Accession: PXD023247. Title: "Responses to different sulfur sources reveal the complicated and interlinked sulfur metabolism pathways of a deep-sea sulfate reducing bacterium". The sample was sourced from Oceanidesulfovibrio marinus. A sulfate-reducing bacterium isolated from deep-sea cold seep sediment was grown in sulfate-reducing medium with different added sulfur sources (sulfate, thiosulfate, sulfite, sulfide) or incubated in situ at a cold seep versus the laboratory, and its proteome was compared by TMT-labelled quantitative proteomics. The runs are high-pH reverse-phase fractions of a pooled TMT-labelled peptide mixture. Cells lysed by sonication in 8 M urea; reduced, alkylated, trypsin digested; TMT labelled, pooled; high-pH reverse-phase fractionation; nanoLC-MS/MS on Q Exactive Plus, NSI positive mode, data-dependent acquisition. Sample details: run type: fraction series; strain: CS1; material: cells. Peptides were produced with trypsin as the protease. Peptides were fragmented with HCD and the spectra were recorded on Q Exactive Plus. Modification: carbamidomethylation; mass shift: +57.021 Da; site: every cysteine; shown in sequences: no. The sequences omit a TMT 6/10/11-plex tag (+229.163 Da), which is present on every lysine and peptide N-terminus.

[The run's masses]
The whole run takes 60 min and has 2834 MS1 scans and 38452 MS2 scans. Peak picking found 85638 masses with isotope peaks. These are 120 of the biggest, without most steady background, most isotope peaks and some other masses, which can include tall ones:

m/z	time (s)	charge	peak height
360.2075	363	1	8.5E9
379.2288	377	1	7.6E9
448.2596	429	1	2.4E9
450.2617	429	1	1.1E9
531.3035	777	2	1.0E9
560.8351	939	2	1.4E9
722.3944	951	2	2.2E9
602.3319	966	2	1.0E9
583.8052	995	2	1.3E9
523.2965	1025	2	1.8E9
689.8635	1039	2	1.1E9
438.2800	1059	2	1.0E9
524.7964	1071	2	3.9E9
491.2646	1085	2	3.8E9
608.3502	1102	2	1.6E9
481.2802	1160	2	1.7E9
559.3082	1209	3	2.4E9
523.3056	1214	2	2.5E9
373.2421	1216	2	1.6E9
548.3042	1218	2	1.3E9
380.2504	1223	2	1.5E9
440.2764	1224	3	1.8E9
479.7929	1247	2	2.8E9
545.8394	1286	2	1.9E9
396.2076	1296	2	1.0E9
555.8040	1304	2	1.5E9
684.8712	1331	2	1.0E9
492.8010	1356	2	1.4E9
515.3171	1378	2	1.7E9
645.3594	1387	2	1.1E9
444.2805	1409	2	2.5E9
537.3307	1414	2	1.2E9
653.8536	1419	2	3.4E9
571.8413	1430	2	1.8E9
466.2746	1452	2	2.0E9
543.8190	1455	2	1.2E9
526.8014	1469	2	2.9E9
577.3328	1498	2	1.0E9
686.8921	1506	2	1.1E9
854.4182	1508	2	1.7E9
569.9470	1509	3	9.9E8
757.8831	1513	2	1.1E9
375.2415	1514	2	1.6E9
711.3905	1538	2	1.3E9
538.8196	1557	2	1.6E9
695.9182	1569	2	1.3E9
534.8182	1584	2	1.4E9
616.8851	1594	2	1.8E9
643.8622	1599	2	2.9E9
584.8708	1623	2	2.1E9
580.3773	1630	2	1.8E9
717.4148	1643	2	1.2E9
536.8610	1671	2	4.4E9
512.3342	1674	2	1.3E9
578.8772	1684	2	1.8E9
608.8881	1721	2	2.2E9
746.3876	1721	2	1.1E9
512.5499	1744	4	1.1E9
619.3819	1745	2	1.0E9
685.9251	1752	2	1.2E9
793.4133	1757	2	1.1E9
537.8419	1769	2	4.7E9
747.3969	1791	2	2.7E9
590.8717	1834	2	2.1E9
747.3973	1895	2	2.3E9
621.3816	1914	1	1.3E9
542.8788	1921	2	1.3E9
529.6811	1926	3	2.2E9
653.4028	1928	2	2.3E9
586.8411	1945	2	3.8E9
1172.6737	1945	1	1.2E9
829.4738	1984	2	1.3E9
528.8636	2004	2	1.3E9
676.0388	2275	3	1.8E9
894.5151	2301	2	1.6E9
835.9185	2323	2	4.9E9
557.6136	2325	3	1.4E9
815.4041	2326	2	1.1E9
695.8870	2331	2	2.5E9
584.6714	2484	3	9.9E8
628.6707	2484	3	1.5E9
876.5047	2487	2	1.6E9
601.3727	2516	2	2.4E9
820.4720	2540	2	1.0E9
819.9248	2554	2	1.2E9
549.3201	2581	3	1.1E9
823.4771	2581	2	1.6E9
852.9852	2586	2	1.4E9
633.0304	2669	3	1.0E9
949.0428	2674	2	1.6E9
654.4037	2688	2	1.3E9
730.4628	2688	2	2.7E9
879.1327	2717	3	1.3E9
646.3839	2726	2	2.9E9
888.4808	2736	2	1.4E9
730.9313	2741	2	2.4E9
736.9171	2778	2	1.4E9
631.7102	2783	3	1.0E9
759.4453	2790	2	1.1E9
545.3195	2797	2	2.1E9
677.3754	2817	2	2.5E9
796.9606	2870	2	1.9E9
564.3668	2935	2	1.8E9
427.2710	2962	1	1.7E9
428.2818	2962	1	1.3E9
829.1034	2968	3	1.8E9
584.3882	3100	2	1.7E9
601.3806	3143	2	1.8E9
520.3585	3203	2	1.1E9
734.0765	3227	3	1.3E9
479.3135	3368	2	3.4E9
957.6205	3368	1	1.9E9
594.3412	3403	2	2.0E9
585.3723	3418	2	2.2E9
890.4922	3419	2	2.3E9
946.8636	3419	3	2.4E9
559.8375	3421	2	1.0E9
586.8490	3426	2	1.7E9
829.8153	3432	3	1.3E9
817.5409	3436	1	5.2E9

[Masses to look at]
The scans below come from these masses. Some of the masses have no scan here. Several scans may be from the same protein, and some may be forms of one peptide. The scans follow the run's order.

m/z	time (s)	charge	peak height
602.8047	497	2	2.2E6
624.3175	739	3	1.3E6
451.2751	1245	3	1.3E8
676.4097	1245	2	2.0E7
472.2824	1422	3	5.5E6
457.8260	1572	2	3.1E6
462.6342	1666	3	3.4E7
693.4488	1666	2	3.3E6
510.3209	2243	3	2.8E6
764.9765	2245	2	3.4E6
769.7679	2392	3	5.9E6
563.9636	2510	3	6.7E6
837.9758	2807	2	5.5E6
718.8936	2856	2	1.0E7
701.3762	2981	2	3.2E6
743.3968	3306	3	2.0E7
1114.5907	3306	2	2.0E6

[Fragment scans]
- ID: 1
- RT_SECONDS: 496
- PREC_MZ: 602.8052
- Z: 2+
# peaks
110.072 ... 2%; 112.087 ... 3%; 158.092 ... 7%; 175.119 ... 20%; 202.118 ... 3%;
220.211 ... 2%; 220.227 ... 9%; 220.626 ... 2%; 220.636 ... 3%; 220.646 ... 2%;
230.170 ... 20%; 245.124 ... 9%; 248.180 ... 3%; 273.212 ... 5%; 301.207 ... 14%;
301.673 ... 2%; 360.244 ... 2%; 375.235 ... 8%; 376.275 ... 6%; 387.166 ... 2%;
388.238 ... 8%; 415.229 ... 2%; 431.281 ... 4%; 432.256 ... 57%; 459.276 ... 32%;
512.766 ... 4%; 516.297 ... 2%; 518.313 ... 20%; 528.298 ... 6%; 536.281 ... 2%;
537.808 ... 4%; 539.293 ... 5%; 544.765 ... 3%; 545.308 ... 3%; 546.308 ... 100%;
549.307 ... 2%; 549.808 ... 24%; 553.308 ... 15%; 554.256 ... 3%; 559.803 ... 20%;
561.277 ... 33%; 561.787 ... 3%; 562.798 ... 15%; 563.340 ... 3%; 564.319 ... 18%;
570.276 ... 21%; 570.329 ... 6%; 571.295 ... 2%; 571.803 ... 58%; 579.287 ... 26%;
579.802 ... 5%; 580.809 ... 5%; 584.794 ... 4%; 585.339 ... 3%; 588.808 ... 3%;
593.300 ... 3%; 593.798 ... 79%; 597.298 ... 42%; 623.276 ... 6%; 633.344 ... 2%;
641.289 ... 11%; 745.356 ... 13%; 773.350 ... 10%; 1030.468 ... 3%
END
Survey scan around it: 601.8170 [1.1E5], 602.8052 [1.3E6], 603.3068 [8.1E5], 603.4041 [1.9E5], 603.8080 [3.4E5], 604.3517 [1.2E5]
Possible sequences: unidentified

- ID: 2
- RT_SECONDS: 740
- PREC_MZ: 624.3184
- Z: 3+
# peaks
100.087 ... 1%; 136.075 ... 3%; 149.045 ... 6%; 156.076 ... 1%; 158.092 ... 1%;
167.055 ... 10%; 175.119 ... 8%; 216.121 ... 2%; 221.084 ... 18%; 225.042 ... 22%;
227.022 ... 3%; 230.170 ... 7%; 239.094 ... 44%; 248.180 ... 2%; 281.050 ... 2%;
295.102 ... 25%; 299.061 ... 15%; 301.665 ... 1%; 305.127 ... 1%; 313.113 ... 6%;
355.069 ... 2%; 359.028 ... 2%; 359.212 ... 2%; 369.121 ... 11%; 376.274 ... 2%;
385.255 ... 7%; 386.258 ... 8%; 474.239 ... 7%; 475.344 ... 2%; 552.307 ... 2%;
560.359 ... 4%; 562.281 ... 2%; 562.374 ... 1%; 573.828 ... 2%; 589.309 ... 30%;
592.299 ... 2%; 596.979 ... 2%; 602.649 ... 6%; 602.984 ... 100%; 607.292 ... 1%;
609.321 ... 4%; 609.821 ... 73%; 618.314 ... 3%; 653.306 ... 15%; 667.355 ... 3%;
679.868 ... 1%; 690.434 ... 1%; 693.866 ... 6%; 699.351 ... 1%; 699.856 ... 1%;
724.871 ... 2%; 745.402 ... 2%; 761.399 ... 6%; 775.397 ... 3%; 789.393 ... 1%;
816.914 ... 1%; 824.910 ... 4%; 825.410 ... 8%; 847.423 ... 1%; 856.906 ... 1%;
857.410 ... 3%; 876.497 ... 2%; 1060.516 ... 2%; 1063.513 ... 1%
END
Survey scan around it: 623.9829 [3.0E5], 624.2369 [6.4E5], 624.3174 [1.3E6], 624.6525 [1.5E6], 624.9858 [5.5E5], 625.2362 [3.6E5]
Possible sequences:
- EDASNKDPAYM(ox)R	0.99
Source protein: tRNA(Ile)-lysidine synthase (tilS, A0ABX6NC56)
Assignments:
136.075  Y immonium
158.092  y1-NH3
175.119  y1
230.170  cleaved tag
305.127  y2-NH3
359.212  b1
474.239  b2
552.307  b6++
589.309  y5-CH4SO
602.984  precursor-CH4SO+++
609.821  b7++
618.314  precursor-H2O+++
653.306  y5
667.355  y10-CH4SO++
693.866  b9++
699.351  y10++
699.856  y10++ isotope
775.397  b10++

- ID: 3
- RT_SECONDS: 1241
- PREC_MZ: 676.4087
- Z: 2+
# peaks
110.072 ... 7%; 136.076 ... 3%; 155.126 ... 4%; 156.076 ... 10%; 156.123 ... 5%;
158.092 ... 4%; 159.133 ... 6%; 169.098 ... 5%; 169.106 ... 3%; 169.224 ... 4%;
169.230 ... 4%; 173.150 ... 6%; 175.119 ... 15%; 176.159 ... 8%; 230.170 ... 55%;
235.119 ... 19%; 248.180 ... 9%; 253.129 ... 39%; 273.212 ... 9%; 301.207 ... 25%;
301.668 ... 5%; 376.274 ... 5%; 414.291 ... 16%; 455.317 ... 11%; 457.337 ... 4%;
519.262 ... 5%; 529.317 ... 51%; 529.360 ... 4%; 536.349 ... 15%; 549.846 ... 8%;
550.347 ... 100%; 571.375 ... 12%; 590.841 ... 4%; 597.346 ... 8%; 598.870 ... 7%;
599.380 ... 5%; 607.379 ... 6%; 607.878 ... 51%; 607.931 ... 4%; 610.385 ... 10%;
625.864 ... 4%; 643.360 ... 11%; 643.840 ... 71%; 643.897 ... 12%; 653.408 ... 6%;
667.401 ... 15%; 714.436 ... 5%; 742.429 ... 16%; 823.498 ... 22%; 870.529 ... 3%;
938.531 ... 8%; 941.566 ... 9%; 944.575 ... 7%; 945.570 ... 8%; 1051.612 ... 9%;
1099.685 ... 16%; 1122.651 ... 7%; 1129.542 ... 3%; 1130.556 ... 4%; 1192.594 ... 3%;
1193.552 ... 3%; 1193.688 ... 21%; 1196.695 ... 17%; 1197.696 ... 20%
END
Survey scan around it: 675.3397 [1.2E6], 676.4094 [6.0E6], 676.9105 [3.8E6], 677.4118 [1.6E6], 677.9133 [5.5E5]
Possible sequences:
- ALDNVKPH	0.99
Source protein: Small ribosomal subunit protein uS7 (rpsG, A0A6P1ZH07)
Assignments:
110.072  H immonium
156.076  y1
230.170  cleaved tag
235.119  y2-H2O
253.129  y2
273.212  a1
301.207  b1
414.291  b2
455.317  int(KP)
529.317  b3
550.347  b6++
571.375  int(NVK)
598.870  b7++
610.385  y3
643.360  b4
667.401  precursor-H2O++
714.436  a5
742.429  b5
823.498  y5
938.531  y6
1051.612  y7
1099.685  b6

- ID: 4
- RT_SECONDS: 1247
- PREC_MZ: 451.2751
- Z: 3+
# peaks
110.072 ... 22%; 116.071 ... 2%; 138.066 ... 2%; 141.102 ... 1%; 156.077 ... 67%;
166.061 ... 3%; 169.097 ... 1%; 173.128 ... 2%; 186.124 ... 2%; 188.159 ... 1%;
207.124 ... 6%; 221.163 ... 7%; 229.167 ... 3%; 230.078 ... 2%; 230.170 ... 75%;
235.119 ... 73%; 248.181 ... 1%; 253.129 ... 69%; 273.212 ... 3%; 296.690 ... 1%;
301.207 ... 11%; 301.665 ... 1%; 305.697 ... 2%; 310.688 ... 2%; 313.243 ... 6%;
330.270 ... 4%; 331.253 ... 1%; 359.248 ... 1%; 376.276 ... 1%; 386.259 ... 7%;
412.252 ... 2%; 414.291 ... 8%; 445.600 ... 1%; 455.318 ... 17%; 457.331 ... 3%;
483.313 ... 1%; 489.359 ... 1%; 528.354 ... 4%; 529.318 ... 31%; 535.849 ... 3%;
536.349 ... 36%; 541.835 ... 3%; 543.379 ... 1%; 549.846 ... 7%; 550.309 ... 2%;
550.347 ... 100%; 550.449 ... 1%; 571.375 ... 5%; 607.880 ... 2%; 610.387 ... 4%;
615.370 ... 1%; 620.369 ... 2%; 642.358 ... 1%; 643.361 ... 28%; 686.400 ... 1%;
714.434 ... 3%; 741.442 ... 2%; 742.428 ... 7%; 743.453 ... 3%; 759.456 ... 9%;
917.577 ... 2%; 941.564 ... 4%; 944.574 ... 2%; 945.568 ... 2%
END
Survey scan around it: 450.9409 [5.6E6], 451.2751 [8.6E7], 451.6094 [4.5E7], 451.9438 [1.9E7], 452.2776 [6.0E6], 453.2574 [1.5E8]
Same neutral mass as scan 3, in a different charge state and at about the same time. The peaks in common include scan 3's b2, b3, b4, b5, b6++, y1, y2 and y3.
Possible sequences:
- ALDNVKPH	0.99
Source protein: Small ribosomal subunit protein uS7 (rpsG, A0A6P1ZH07)
Assignments:
110.072  H immonium
138.066  y1-H2O
156.077  y1
230.078  int(DN)
230.170  cleaved tag
235.119  y2-H2O
253.129  y2
273.212  a1
301.207  b1
305.697  y3++
412.252  y5++
414.291  b2
445.600  precursor-NH3+++
455.318  int(KP)
457.331  int(VK)
529.318  b3
541.835  b6-NH3++
550.347  b6++
571.375  int(NVK)
610.387  y3
615.370  a4
643.361  b4
686.400  int(DNVK)
714.434  a5
742.428  b5

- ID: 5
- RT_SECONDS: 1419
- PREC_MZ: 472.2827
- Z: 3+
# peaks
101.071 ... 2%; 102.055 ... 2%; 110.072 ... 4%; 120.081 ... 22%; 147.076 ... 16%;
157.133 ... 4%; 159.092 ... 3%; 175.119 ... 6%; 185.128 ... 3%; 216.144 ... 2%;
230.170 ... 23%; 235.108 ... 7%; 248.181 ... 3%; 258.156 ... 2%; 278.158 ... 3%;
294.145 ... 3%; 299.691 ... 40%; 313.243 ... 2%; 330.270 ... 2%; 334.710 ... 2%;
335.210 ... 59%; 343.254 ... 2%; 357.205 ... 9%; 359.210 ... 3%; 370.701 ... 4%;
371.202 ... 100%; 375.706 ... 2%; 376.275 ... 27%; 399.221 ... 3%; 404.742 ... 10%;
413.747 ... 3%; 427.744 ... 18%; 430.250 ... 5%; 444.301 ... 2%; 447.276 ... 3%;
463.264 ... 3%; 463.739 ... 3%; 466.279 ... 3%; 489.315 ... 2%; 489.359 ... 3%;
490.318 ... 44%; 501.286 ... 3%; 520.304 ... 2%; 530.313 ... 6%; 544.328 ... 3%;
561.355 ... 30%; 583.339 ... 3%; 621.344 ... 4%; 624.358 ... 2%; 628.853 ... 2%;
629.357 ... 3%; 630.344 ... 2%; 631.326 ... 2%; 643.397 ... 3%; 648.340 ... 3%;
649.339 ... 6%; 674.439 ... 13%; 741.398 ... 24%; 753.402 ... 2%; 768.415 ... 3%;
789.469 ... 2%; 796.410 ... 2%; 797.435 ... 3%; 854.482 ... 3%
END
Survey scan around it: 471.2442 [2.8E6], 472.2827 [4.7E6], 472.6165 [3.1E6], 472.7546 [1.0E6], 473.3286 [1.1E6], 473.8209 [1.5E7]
Possible sequences:
- AFLLDYSK	0.15
- AFLDLYSK	0.15
- IMEHGQLK isolated at M+1	0.10
Assignments (top candidate):
120.081  F immonium
230.170  cleaved tag
371.202  y4++
376.275  y1
427.744  y5++
466.279  precursor-H2O+++
561.355  b3
674.439  b4
741.398  y4
789.469  b5
854.482  y5

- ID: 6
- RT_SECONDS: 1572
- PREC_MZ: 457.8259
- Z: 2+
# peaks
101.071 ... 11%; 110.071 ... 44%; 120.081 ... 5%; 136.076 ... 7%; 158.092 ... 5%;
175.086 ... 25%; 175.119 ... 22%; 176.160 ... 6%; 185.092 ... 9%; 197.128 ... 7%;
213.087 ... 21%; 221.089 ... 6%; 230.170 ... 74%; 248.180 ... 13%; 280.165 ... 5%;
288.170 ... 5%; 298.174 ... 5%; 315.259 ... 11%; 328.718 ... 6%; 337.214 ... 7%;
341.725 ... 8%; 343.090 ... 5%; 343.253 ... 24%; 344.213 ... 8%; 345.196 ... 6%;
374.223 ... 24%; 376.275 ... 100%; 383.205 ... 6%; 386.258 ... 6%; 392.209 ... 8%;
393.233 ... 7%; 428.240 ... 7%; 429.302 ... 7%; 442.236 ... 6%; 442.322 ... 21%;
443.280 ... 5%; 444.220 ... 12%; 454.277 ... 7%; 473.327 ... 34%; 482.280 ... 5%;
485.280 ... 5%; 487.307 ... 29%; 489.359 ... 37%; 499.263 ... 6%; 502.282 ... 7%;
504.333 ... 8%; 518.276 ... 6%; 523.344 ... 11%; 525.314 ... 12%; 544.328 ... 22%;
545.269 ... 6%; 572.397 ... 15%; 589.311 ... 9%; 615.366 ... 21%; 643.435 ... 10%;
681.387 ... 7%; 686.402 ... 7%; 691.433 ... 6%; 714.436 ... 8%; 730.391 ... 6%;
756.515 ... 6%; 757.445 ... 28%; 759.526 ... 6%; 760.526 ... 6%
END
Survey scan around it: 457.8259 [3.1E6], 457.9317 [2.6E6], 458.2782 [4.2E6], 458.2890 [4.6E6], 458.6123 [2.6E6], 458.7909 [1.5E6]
Possible sequences: no confident match
Some peaks fit a peptide that may have been co-isolated: QGSLVITPGDR, 3+, precursor 457.93. Ions: y1 175.119, y4 444.220, b3 502.282, y5 545.269, b4 615.366, b5 714.436

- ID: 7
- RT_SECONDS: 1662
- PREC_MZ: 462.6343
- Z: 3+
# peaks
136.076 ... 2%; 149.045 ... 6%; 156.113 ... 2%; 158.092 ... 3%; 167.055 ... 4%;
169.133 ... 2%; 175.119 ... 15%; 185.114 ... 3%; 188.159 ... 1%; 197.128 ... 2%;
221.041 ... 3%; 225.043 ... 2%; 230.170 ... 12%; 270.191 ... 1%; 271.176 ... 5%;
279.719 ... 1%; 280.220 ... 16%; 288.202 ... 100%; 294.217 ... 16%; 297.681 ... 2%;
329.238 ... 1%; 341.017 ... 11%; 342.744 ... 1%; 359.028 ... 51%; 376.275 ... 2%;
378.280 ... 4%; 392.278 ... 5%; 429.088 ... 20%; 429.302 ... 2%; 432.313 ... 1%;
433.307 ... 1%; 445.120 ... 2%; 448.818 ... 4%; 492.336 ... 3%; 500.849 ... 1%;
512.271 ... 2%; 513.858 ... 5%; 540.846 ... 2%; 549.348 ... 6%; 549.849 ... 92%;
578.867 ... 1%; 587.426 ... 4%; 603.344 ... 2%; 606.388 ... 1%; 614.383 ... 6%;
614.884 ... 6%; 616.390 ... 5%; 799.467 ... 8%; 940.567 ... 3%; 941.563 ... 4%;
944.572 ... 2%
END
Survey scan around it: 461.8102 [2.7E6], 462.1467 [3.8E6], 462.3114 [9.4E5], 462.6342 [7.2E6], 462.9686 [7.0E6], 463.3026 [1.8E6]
Possible sequences:
- KPVLSDLR	0.99
Source protein: Replicative DNA helicase (dnaB, A0A6M4XFF4)
Assignments:
158.092  y1-NH3
169.133  int(PV-CO)
175.119  y1
197.128  int(PV)
230.170  cleaved tag
270.191  y2-H2O
271.176  y2-NH3
288.202  y2
294.217  b1++
342.744  b2++
392.278  b3++
448.818  b4++
492.336  b5++
512.271  int(PVLSD)
540.846  b6-H2O++
549.849  b6++
587.426  b1
603.344  y5
606.388  b7++
799.467  y7

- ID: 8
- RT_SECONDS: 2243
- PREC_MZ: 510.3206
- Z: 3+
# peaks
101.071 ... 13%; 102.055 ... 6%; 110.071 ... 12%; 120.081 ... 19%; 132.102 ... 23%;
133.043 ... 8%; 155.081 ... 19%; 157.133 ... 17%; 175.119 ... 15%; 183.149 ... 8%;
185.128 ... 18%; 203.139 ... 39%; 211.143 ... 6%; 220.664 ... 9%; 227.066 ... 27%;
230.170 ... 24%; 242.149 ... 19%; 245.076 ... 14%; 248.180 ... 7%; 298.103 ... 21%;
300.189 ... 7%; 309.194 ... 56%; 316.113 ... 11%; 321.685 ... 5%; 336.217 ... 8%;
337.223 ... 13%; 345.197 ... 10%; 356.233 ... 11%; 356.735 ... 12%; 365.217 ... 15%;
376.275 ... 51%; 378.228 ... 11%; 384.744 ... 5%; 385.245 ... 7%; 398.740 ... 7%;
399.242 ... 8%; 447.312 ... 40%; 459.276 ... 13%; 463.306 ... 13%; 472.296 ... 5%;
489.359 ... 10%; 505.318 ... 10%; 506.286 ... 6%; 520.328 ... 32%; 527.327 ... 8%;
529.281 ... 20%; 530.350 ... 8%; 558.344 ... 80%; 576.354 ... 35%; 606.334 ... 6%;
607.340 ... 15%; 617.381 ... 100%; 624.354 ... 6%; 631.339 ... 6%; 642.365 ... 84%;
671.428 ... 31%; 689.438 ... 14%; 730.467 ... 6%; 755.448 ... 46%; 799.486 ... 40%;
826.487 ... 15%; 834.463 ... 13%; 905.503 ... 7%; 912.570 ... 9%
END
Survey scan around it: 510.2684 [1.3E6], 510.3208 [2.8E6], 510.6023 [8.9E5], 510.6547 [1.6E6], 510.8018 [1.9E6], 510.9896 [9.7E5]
Possible sequences:
- TGAVIQLPGSK	0.99
Source protein: tRNA(Ile)-lysidine synthase (tilS, A0ABX6NC56)
Assignments:
101.071  Q immonium
230.170  cleaved tag
300.189  y4-H2O++
309.194  y4++
356.735  y5-H2O++
376.275  y1
459.276  b3
463.306  y2
520.328  y3
527.327  y8-NH3++
530.350  a4
558.344  b4
617.381  y4
671.428  b5
730.467  y5
799.486  b6
912.570  b7

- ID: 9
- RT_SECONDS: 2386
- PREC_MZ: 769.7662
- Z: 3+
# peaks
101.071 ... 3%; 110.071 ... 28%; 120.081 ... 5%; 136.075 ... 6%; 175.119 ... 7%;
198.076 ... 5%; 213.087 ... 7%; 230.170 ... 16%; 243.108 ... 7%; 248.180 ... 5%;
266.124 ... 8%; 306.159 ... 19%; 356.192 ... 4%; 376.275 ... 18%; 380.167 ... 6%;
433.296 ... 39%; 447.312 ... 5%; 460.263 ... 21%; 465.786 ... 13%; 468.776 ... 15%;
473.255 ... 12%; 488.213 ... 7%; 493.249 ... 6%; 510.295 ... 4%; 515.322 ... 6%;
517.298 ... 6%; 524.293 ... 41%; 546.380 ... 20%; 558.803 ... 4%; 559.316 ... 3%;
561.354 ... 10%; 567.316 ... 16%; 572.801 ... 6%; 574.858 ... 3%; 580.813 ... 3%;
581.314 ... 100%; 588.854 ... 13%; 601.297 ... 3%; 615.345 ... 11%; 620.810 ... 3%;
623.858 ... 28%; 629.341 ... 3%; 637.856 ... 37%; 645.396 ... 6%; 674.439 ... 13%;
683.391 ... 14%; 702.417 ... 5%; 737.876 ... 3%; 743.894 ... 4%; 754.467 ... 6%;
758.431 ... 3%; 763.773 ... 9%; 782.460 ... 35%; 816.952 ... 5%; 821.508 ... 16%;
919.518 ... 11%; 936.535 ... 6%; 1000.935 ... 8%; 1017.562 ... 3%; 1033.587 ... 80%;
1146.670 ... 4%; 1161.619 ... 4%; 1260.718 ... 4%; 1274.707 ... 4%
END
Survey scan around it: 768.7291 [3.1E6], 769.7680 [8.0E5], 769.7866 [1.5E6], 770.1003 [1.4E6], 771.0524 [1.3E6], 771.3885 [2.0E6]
Possible sequences:
- NEPLVHQNIPDFQIGK	0.99
Source protein: Transketolase (E8L03_01270, A0ABX6NAM0)
Assignments:
101.071  Q immonium
110.071  H immonium
120.081  F immonium
213.087  int(PD)
230.170  cleaved tag
243.108  int(QN)
266.124  int(HQ)
356.192  int(QNI)
376.275  y1
380.167  int(HQN)
433.296  y2
460.263  b6++
473.255  b2
488.213  int(PDFQ)
493.249  int(HQNI)
517.298  y7++
524.293  b7++
546.380  y3
572.801  b8-NH3++
581.314  b8++
601.297  int(PDFQI)
629.341  b9-NH3++
637.856  b9++
674.439  y4
683.391  b4
743.894  b11++
754.467  a5
782.460  b5
821.508  y5
919.518  b6
936.535  y6
1033.587  y7
1146.670  y8
1161.619  b8
1260.718  y9
1274.707  b9

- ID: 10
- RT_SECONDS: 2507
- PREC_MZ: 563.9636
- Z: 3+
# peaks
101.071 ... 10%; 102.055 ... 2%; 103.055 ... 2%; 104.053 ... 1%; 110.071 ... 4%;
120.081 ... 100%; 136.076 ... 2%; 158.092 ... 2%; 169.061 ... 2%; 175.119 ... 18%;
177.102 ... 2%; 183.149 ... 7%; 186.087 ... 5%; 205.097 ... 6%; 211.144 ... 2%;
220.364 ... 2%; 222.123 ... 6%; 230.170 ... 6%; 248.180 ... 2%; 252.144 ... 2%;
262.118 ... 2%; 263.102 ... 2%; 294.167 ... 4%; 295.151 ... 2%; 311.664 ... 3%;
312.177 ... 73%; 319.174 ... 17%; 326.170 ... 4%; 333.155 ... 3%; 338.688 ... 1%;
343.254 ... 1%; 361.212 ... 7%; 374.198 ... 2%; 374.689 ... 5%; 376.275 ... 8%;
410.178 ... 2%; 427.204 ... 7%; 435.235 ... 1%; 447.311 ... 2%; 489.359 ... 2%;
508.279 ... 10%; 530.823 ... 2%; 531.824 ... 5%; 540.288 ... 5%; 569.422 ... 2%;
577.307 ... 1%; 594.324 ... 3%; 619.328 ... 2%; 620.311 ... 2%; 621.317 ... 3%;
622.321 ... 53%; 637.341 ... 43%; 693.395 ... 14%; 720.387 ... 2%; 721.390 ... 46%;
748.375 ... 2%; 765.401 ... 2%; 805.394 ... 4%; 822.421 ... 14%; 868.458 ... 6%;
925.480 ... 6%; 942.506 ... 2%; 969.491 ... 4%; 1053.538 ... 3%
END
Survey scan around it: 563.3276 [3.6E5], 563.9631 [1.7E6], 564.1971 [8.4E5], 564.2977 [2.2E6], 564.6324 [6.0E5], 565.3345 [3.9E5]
Possible sequences:
- MFNVFGQPIDHR	0.99
Source protein: ATP synthase subunit beta (atpD, A0ABX6NJM0)
Assignments:
101.071  Q immonium
104.053  M immonium
110.071  H immonium
120.081  F immonium
158.092  y1-NH3
175.119  y1
177.102  int(FG-CO)
183.149  int(PI-CO)
186.087  int(GQ)
205.097  int(FG)
211.144  int(PI)
230.170  cleaved tag
262.118  int(FN)
294.167  y2-H2O
295.151  y2-NH3
312.177  y2
319.174  y5++
326.170  int(PID)
333.155  int(FGQ)
361.212  b1
374.198  y6-H2O++
374.689  y6-NH3++
410.178  y3-NH3
427.204  y3
508.279  b2
540.288  y4
594.324  a3
619.328  y5-H2O
620.311  y5-NH3
622.321  b3
637.341  y5
693.395  a4
721.390  b4
748.375  y6-NH3
765.401  y6
805.394  y7-NH3
822.421  y7
868.458  b5
925.480  b6
969.491  y8
1053.538  b7

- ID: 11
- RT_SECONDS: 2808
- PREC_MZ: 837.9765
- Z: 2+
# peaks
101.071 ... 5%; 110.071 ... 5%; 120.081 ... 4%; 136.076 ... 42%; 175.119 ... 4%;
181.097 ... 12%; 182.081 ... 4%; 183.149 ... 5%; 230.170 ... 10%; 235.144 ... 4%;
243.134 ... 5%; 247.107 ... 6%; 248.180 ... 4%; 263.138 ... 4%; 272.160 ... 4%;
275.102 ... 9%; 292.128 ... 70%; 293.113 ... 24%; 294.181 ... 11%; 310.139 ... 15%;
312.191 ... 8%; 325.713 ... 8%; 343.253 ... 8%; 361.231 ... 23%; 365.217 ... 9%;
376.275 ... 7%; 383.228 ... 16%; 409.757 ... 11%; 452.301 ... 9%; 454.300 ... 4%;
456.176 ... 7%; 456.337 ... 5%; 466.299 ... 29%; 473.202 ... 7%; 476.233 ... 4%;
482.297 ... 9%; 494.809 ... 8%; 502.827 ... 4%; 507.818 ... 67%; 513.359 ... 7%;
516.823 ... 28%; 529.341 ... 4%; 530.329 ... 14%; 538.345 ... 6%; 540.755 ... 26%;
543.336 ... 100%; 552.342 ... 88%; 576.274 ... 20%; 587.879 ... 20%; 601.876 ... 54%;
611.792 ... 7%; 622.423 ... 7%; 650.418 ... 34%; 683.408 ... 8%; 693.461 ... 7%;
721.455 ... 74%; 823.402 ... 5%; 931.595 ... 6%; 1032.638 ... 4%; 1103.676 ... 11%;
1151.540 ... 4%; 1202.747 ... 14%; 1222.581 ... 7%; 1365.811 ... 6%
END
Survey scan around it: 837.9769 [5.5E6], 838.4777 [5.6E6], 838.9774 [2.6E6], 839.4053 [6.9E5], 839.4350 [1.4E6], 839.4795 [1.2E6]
Possible sequences:
- LLGHAPLTAVYQY	0.99
Source protein: DUF1847 domain-containing protein (DQK91_04405, A0A6P1ZKR5)
Assignments:
101.071  Q immonium
110.071  H immonium
136.076  Y immonium
182.081  y1
230.170  cleaved tag
235.144  int(VY-CO)
263.138  int(VY)
272.160  int(TAV)
292.128  y2-H2O
293.113  y2-NH3
294.181  int(PLT-H2O)
310.139  y2
312.191  int(PLT)
343.253  b1
383.228  int(APLT)
409.757  b6++
456.176  y3-NH3
456.337  b2
466.299  b7++
473.202  y3
482.297  int(PLTAV)
507.818  b8-H2O++
513.359  b3
516.823  b8++
543.336  b9-H2O++
552.342  b9++
601.876  b10++
622.423  a4
650.418  b4
683.408  b11++
693.461  a5
721.455  b5
931.595  b7
1032.638  b8
1103.676  b9
1202.747  b10
1365.811  b11

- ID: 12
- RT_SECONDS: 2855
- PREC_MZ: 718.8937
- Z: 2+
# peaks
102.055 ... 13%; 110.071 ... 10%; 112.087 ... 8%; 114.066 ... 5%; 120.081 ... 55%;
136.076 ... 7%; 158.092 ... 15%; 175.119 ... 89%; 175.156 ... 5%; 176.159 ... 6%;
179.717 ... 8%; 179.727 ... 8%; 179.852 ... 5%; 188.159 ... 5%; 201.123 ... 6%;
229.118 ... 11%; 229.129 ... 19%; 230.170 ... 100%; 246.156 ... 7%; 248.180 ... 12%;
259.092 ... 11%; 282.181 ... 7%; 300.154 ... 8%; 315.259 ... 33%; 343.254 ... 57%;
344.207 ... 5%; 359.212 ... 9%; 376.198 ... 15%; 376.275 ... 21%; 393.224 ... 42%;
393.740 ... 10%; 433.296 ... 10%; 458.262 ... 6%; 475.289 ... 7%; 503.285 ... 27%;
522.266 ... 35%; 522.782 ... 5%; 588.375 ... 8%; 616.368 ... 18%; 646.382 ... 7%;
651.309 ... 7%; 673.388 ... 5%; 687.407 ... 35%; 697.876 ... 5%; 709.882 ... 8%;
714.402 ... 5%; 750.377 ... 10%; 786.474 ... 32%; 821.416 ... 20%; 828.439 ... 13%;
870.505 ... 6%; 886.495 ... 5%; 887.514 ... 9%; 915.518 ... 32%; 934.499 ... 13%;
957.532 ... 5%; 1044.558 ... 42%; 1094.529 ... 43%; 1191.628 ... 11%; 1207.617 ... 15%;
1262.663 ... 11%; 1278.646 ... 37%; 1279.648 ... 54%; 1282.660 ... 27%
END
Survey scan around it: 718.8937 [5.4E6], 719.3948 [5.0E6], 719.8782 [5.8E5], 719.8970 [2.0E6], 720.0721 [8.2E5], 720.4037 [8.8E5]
Possible sequences:
- LCLAVEEFAR	0.99
Source protein: tRNA(Ile)-lysidine synthase (tilS, A0ABX6NC56)
Assignments:
102.055  E immonium
112.087  R-NH3 immonium
120.081  F immonium
158.092  y1-NH3
175.119  y1
201.123  int(VE-CO)
229.118  int(VE)
229.129  y2-NH3
230.170  cleaved tag
246.156  y2
259.092  int(EE)
300.154  int(AVE)
315.259  a1
343.254  b1
376.198  y3-NH3
393.224  y3
475.289  a2
503.285  b2
522.266  y4
588.375  a3
616.368  b3
651.309  y5
687.407  b4
709.882  precursor-H2O++
750.377  y6
786.474  b5
821.416  y7
915.518  b6
934.499  y8
1044.558  b7
1094.529  y9
1191.628  b8
1262.663  b9

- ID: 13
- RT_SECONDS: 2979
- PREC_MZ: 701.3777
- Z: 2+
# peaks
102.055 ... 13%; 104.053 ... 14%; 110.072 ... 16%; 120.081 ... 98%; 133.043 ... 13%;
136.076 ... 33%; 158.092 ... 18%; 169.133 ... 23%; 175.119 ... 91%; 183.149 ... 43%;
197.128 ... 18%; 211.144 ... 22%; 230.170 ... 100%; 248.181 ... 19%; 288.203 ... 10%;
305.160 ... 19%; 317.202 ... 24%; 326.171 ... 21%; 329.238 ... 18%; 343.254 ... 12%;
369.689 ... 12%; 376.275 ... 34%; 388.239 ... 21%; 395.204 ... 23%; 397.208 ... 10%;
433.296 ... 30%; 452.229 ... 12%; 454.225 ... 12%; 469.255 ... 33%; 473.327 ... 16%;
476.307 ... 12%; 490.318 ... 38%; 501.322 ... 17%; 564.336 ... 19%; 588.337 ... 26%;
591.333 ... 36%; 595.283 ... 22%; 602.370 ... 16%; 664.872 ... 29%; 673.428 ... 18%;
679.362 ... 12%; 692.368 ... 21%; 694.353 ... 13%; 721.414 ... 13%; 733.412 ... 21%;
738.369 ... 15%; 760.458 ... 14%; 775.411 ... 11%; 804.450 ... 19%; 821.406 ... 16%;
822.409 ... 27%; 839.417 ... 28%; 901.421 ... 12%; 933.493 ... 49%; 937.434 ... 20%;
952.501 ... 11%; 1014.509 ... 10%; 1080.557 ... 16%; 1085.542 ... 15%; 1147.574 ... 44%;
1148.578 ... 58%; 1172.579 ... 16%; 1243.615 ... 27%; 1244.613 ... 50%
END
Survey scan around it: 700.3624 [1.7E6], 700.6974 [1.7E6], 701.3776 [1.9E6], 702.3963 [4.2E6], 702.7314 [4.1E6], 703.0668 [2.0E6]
Possible sequences:
- SALTMAEFFR	0.99
Source protein: ATP synthase subunit beta (atpD, A0ABX6NJM0)
Assignments:
102.055  E immonium
104.053  M immonium
120.081  F immonium
158.092  y1-NH3
175.119  y1
230.170  cleaved tag
305.160  y2-NH3
317.202  b1
388.239  b2
452.229  y3-NH3
469.255  y3
473.327  a3
501.322  b3
602.370  b4
692.368  precursor-H2O++
733.412  b5
804.450  b6
901.421  y7
933.493  b7
1014.509  y8
1080.557  b8
1085.542  y9

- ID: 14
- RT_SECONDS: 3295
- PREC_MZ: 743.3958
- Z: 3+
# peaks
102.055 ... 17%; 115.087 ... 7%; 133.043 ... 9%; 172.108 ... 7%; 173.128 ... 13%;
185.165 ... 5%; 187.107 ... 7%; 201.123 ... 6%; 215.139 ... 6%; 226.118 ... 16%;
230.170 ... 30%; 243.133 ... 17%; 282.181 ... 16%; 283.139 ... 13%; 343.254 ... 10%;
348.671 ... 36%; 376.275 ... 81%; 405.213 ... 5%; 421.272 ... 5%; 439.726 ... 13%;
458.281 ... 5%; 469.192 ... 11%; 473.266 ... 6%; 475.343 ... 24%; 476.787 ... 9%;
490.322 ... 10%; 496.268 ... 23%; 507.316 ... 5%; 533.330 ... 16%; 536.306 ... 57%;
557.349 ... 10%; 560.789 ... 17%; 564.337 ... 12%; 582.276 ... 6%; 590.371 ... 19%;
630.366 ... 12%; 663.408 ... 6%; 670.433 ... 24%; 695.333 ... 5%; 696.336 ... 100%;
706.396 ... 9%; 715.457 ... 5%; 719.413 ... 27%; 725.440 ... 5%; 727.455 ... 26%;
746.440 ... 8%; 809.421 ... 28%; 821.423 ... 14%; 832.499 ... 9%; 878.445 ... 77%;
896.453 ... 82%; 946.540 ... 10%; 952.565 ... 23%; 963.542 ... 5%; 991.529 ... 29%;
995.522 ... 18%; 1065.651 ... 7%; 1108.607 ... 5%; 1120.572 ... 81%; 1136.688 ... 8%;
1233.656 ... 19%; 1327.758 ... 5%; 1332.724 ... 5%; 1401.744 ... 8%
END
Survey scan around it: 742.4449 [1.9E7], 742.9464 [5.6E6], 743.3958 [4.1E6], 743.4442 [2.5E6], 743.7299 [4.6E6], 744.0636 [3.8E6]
Possible sequences:
- IFTDN(deam)GLELVSICCK	0.99
Source protein: DUF1847 domain-containing protein (DQK91_04405, A0A6P1ZKR5)
Assignments:
102.055  E immonium
133.043  C(cam) immonium
173.128  int(SI-CO)
187.107  int(VS)
201.123  int(SI)
215.139  int(LE-CO)
230.170  cleaved tag
243.133  int(LE)
343.254  b1
348.671  y3++
376.275  y1
405.213  y4++
439.726  y5-H2O++
490.322  b2
536.306  y2
696.336  y3
706.396  b4
809.421  y4
821.423  b5
878.445  b6
896.453  y5
991.529  b7
995.522  y6
1108.607  y7
1120.572  b8
1233.656  b9
1332.724  b10
1401.744  b11-H2O

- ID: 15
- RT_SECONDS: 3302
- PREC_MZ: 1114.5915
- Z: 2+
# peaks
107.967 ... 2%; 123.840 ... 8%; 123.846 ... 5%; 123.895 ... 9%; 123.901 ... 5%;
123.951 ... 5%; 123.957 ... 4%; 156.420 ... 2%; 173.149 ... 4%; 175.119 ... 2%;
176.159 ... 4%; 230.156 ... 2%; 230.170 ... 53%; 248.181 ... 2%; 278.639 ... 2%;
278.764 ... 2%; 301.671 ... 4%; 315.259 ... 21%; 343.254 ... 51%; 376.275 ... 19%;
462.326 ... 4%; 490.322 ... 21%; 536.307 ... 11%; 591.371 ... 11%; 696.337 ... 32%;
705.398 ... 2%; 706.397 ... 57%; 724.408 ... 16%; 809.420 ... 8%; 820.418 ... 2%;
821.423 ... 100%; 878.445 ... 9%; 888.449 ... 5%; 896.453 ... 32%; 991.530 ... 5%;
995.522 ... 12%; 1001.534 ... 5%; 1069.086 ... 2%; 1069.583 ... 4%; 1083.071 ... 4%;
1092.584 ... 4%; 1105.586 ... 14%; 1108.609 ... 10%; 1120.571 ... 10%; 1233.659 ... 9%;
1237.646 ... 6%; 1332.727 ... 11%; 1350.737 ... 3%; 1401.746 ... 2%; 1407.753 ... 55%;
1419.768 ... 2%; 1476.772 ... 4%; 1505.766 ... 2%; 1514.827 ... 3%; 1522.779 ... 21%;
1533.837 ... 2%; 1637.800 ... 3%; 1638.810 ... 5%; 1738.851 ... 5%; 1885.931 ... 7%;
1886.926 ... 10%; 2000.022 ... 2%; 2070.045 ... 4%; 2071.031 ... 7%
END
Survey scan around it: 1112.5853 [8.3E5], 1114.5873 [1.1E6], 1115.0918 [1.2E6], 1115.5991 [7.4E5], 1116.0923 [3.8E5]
Same neutral mass as scan 14, in a different charge state and at about the same time. Recurring here: that scan's b10, y1, y2, y3, y4, y5, y6 and y7.
Possible sequences:
- IFTDN(deam)GLELVSICCK	0.99
Source protein: DUF1847 domain-containing protein (DQK91_04405, A0A6P1ZKR5)
Assignments:
230.170  cleaved tag
315.259  a1
343.254  b1
376.275  y1
462.326  a2
490.322  b2
536.307  y2
591.371  b3
696.337  y3
706.397  b4
809.420  y4
821.423  b5
878.445  b6
896.453  y5
991.530  b7
995.522  y6
1092.584  a8
1105.586  precursor-H2O++
1108.609  y7
1120.571  b8
1233.659  b9
1237.646  y8
1332.727  b10
1350.737  y9
1401.746  b11-H2O
1407.753  y10
1419.768  b11
1505.766  y11-NH3
1514.827  b12-H2O
1522.779  y11
1637.800  y12
1638.810  y12 isotope
1738.851  y13
1885.931  y14
1886.926  y14 isotope

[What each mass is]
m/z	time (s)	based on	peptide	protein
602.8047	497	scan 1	no label	-
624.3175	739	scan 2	EDASNKDPAYM(ox)R	tilS
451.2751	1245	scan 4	ALDNVKPH	rpsG
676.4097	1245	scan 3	ALDNVKPH	rpsG
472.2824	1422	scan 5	AFLLDYSK (only a guess)	-
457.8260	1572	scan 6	no label	-
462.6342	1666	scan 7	KPVLSDLR	dnaB
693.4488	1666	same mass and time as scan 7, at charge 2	KPVLSDLR	dnaB
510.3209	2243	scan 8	TGAVIQLPGSK	tilS
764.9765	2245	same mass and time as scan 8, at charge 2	TGAVIQLPGSK	tilS
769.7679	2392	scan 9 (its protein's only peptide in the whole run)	NEPLVHQNIPDFQIGK	Transketolase (A0ABX6NAM0) (rests on one peptide)
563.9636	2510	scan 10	MFNVFGQPIDHR	atpD
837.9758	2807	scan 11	LLGHAPLTAVYQY	DUF1847 domain-containing protein (A0A6P1ZKR5)
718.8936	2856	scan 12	LCLAVEEFAR	tilS
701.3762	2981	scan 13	SALTMAEFFR	atpD
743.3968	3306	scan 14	IFTDN(deam)GLELVSICCK	DUF1847 domain-containing protein (A0A6P1ZKR5)
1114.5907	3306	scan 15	IFTDN(deam)GLELVSICCK	DUF1847 domain-containing protein (A0A6P1ZKR5)

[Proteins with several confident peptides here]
- Scans 2, 8 and 12: 3 peptides of tRNA(Ile)-lysidine synthase (tilS, A0ABX6NC56). These scans cover residues 17-26, 207-218 and 318-328 of its 346 residues.
- Scans 10 and 13: 2 peptides of ATP synthase subunit beta (atpD, A0ABX6NJM0). These scans cover residues 105-116 and 241-250 of its 480 residues.
- Scans 11, 14 and 15: 2 peptides of DUF1847 domain-containing protein (DQK91_04405, A0A6P1ZKR5). These scans cover residues 118-132 and 206-218 of its 230 residues.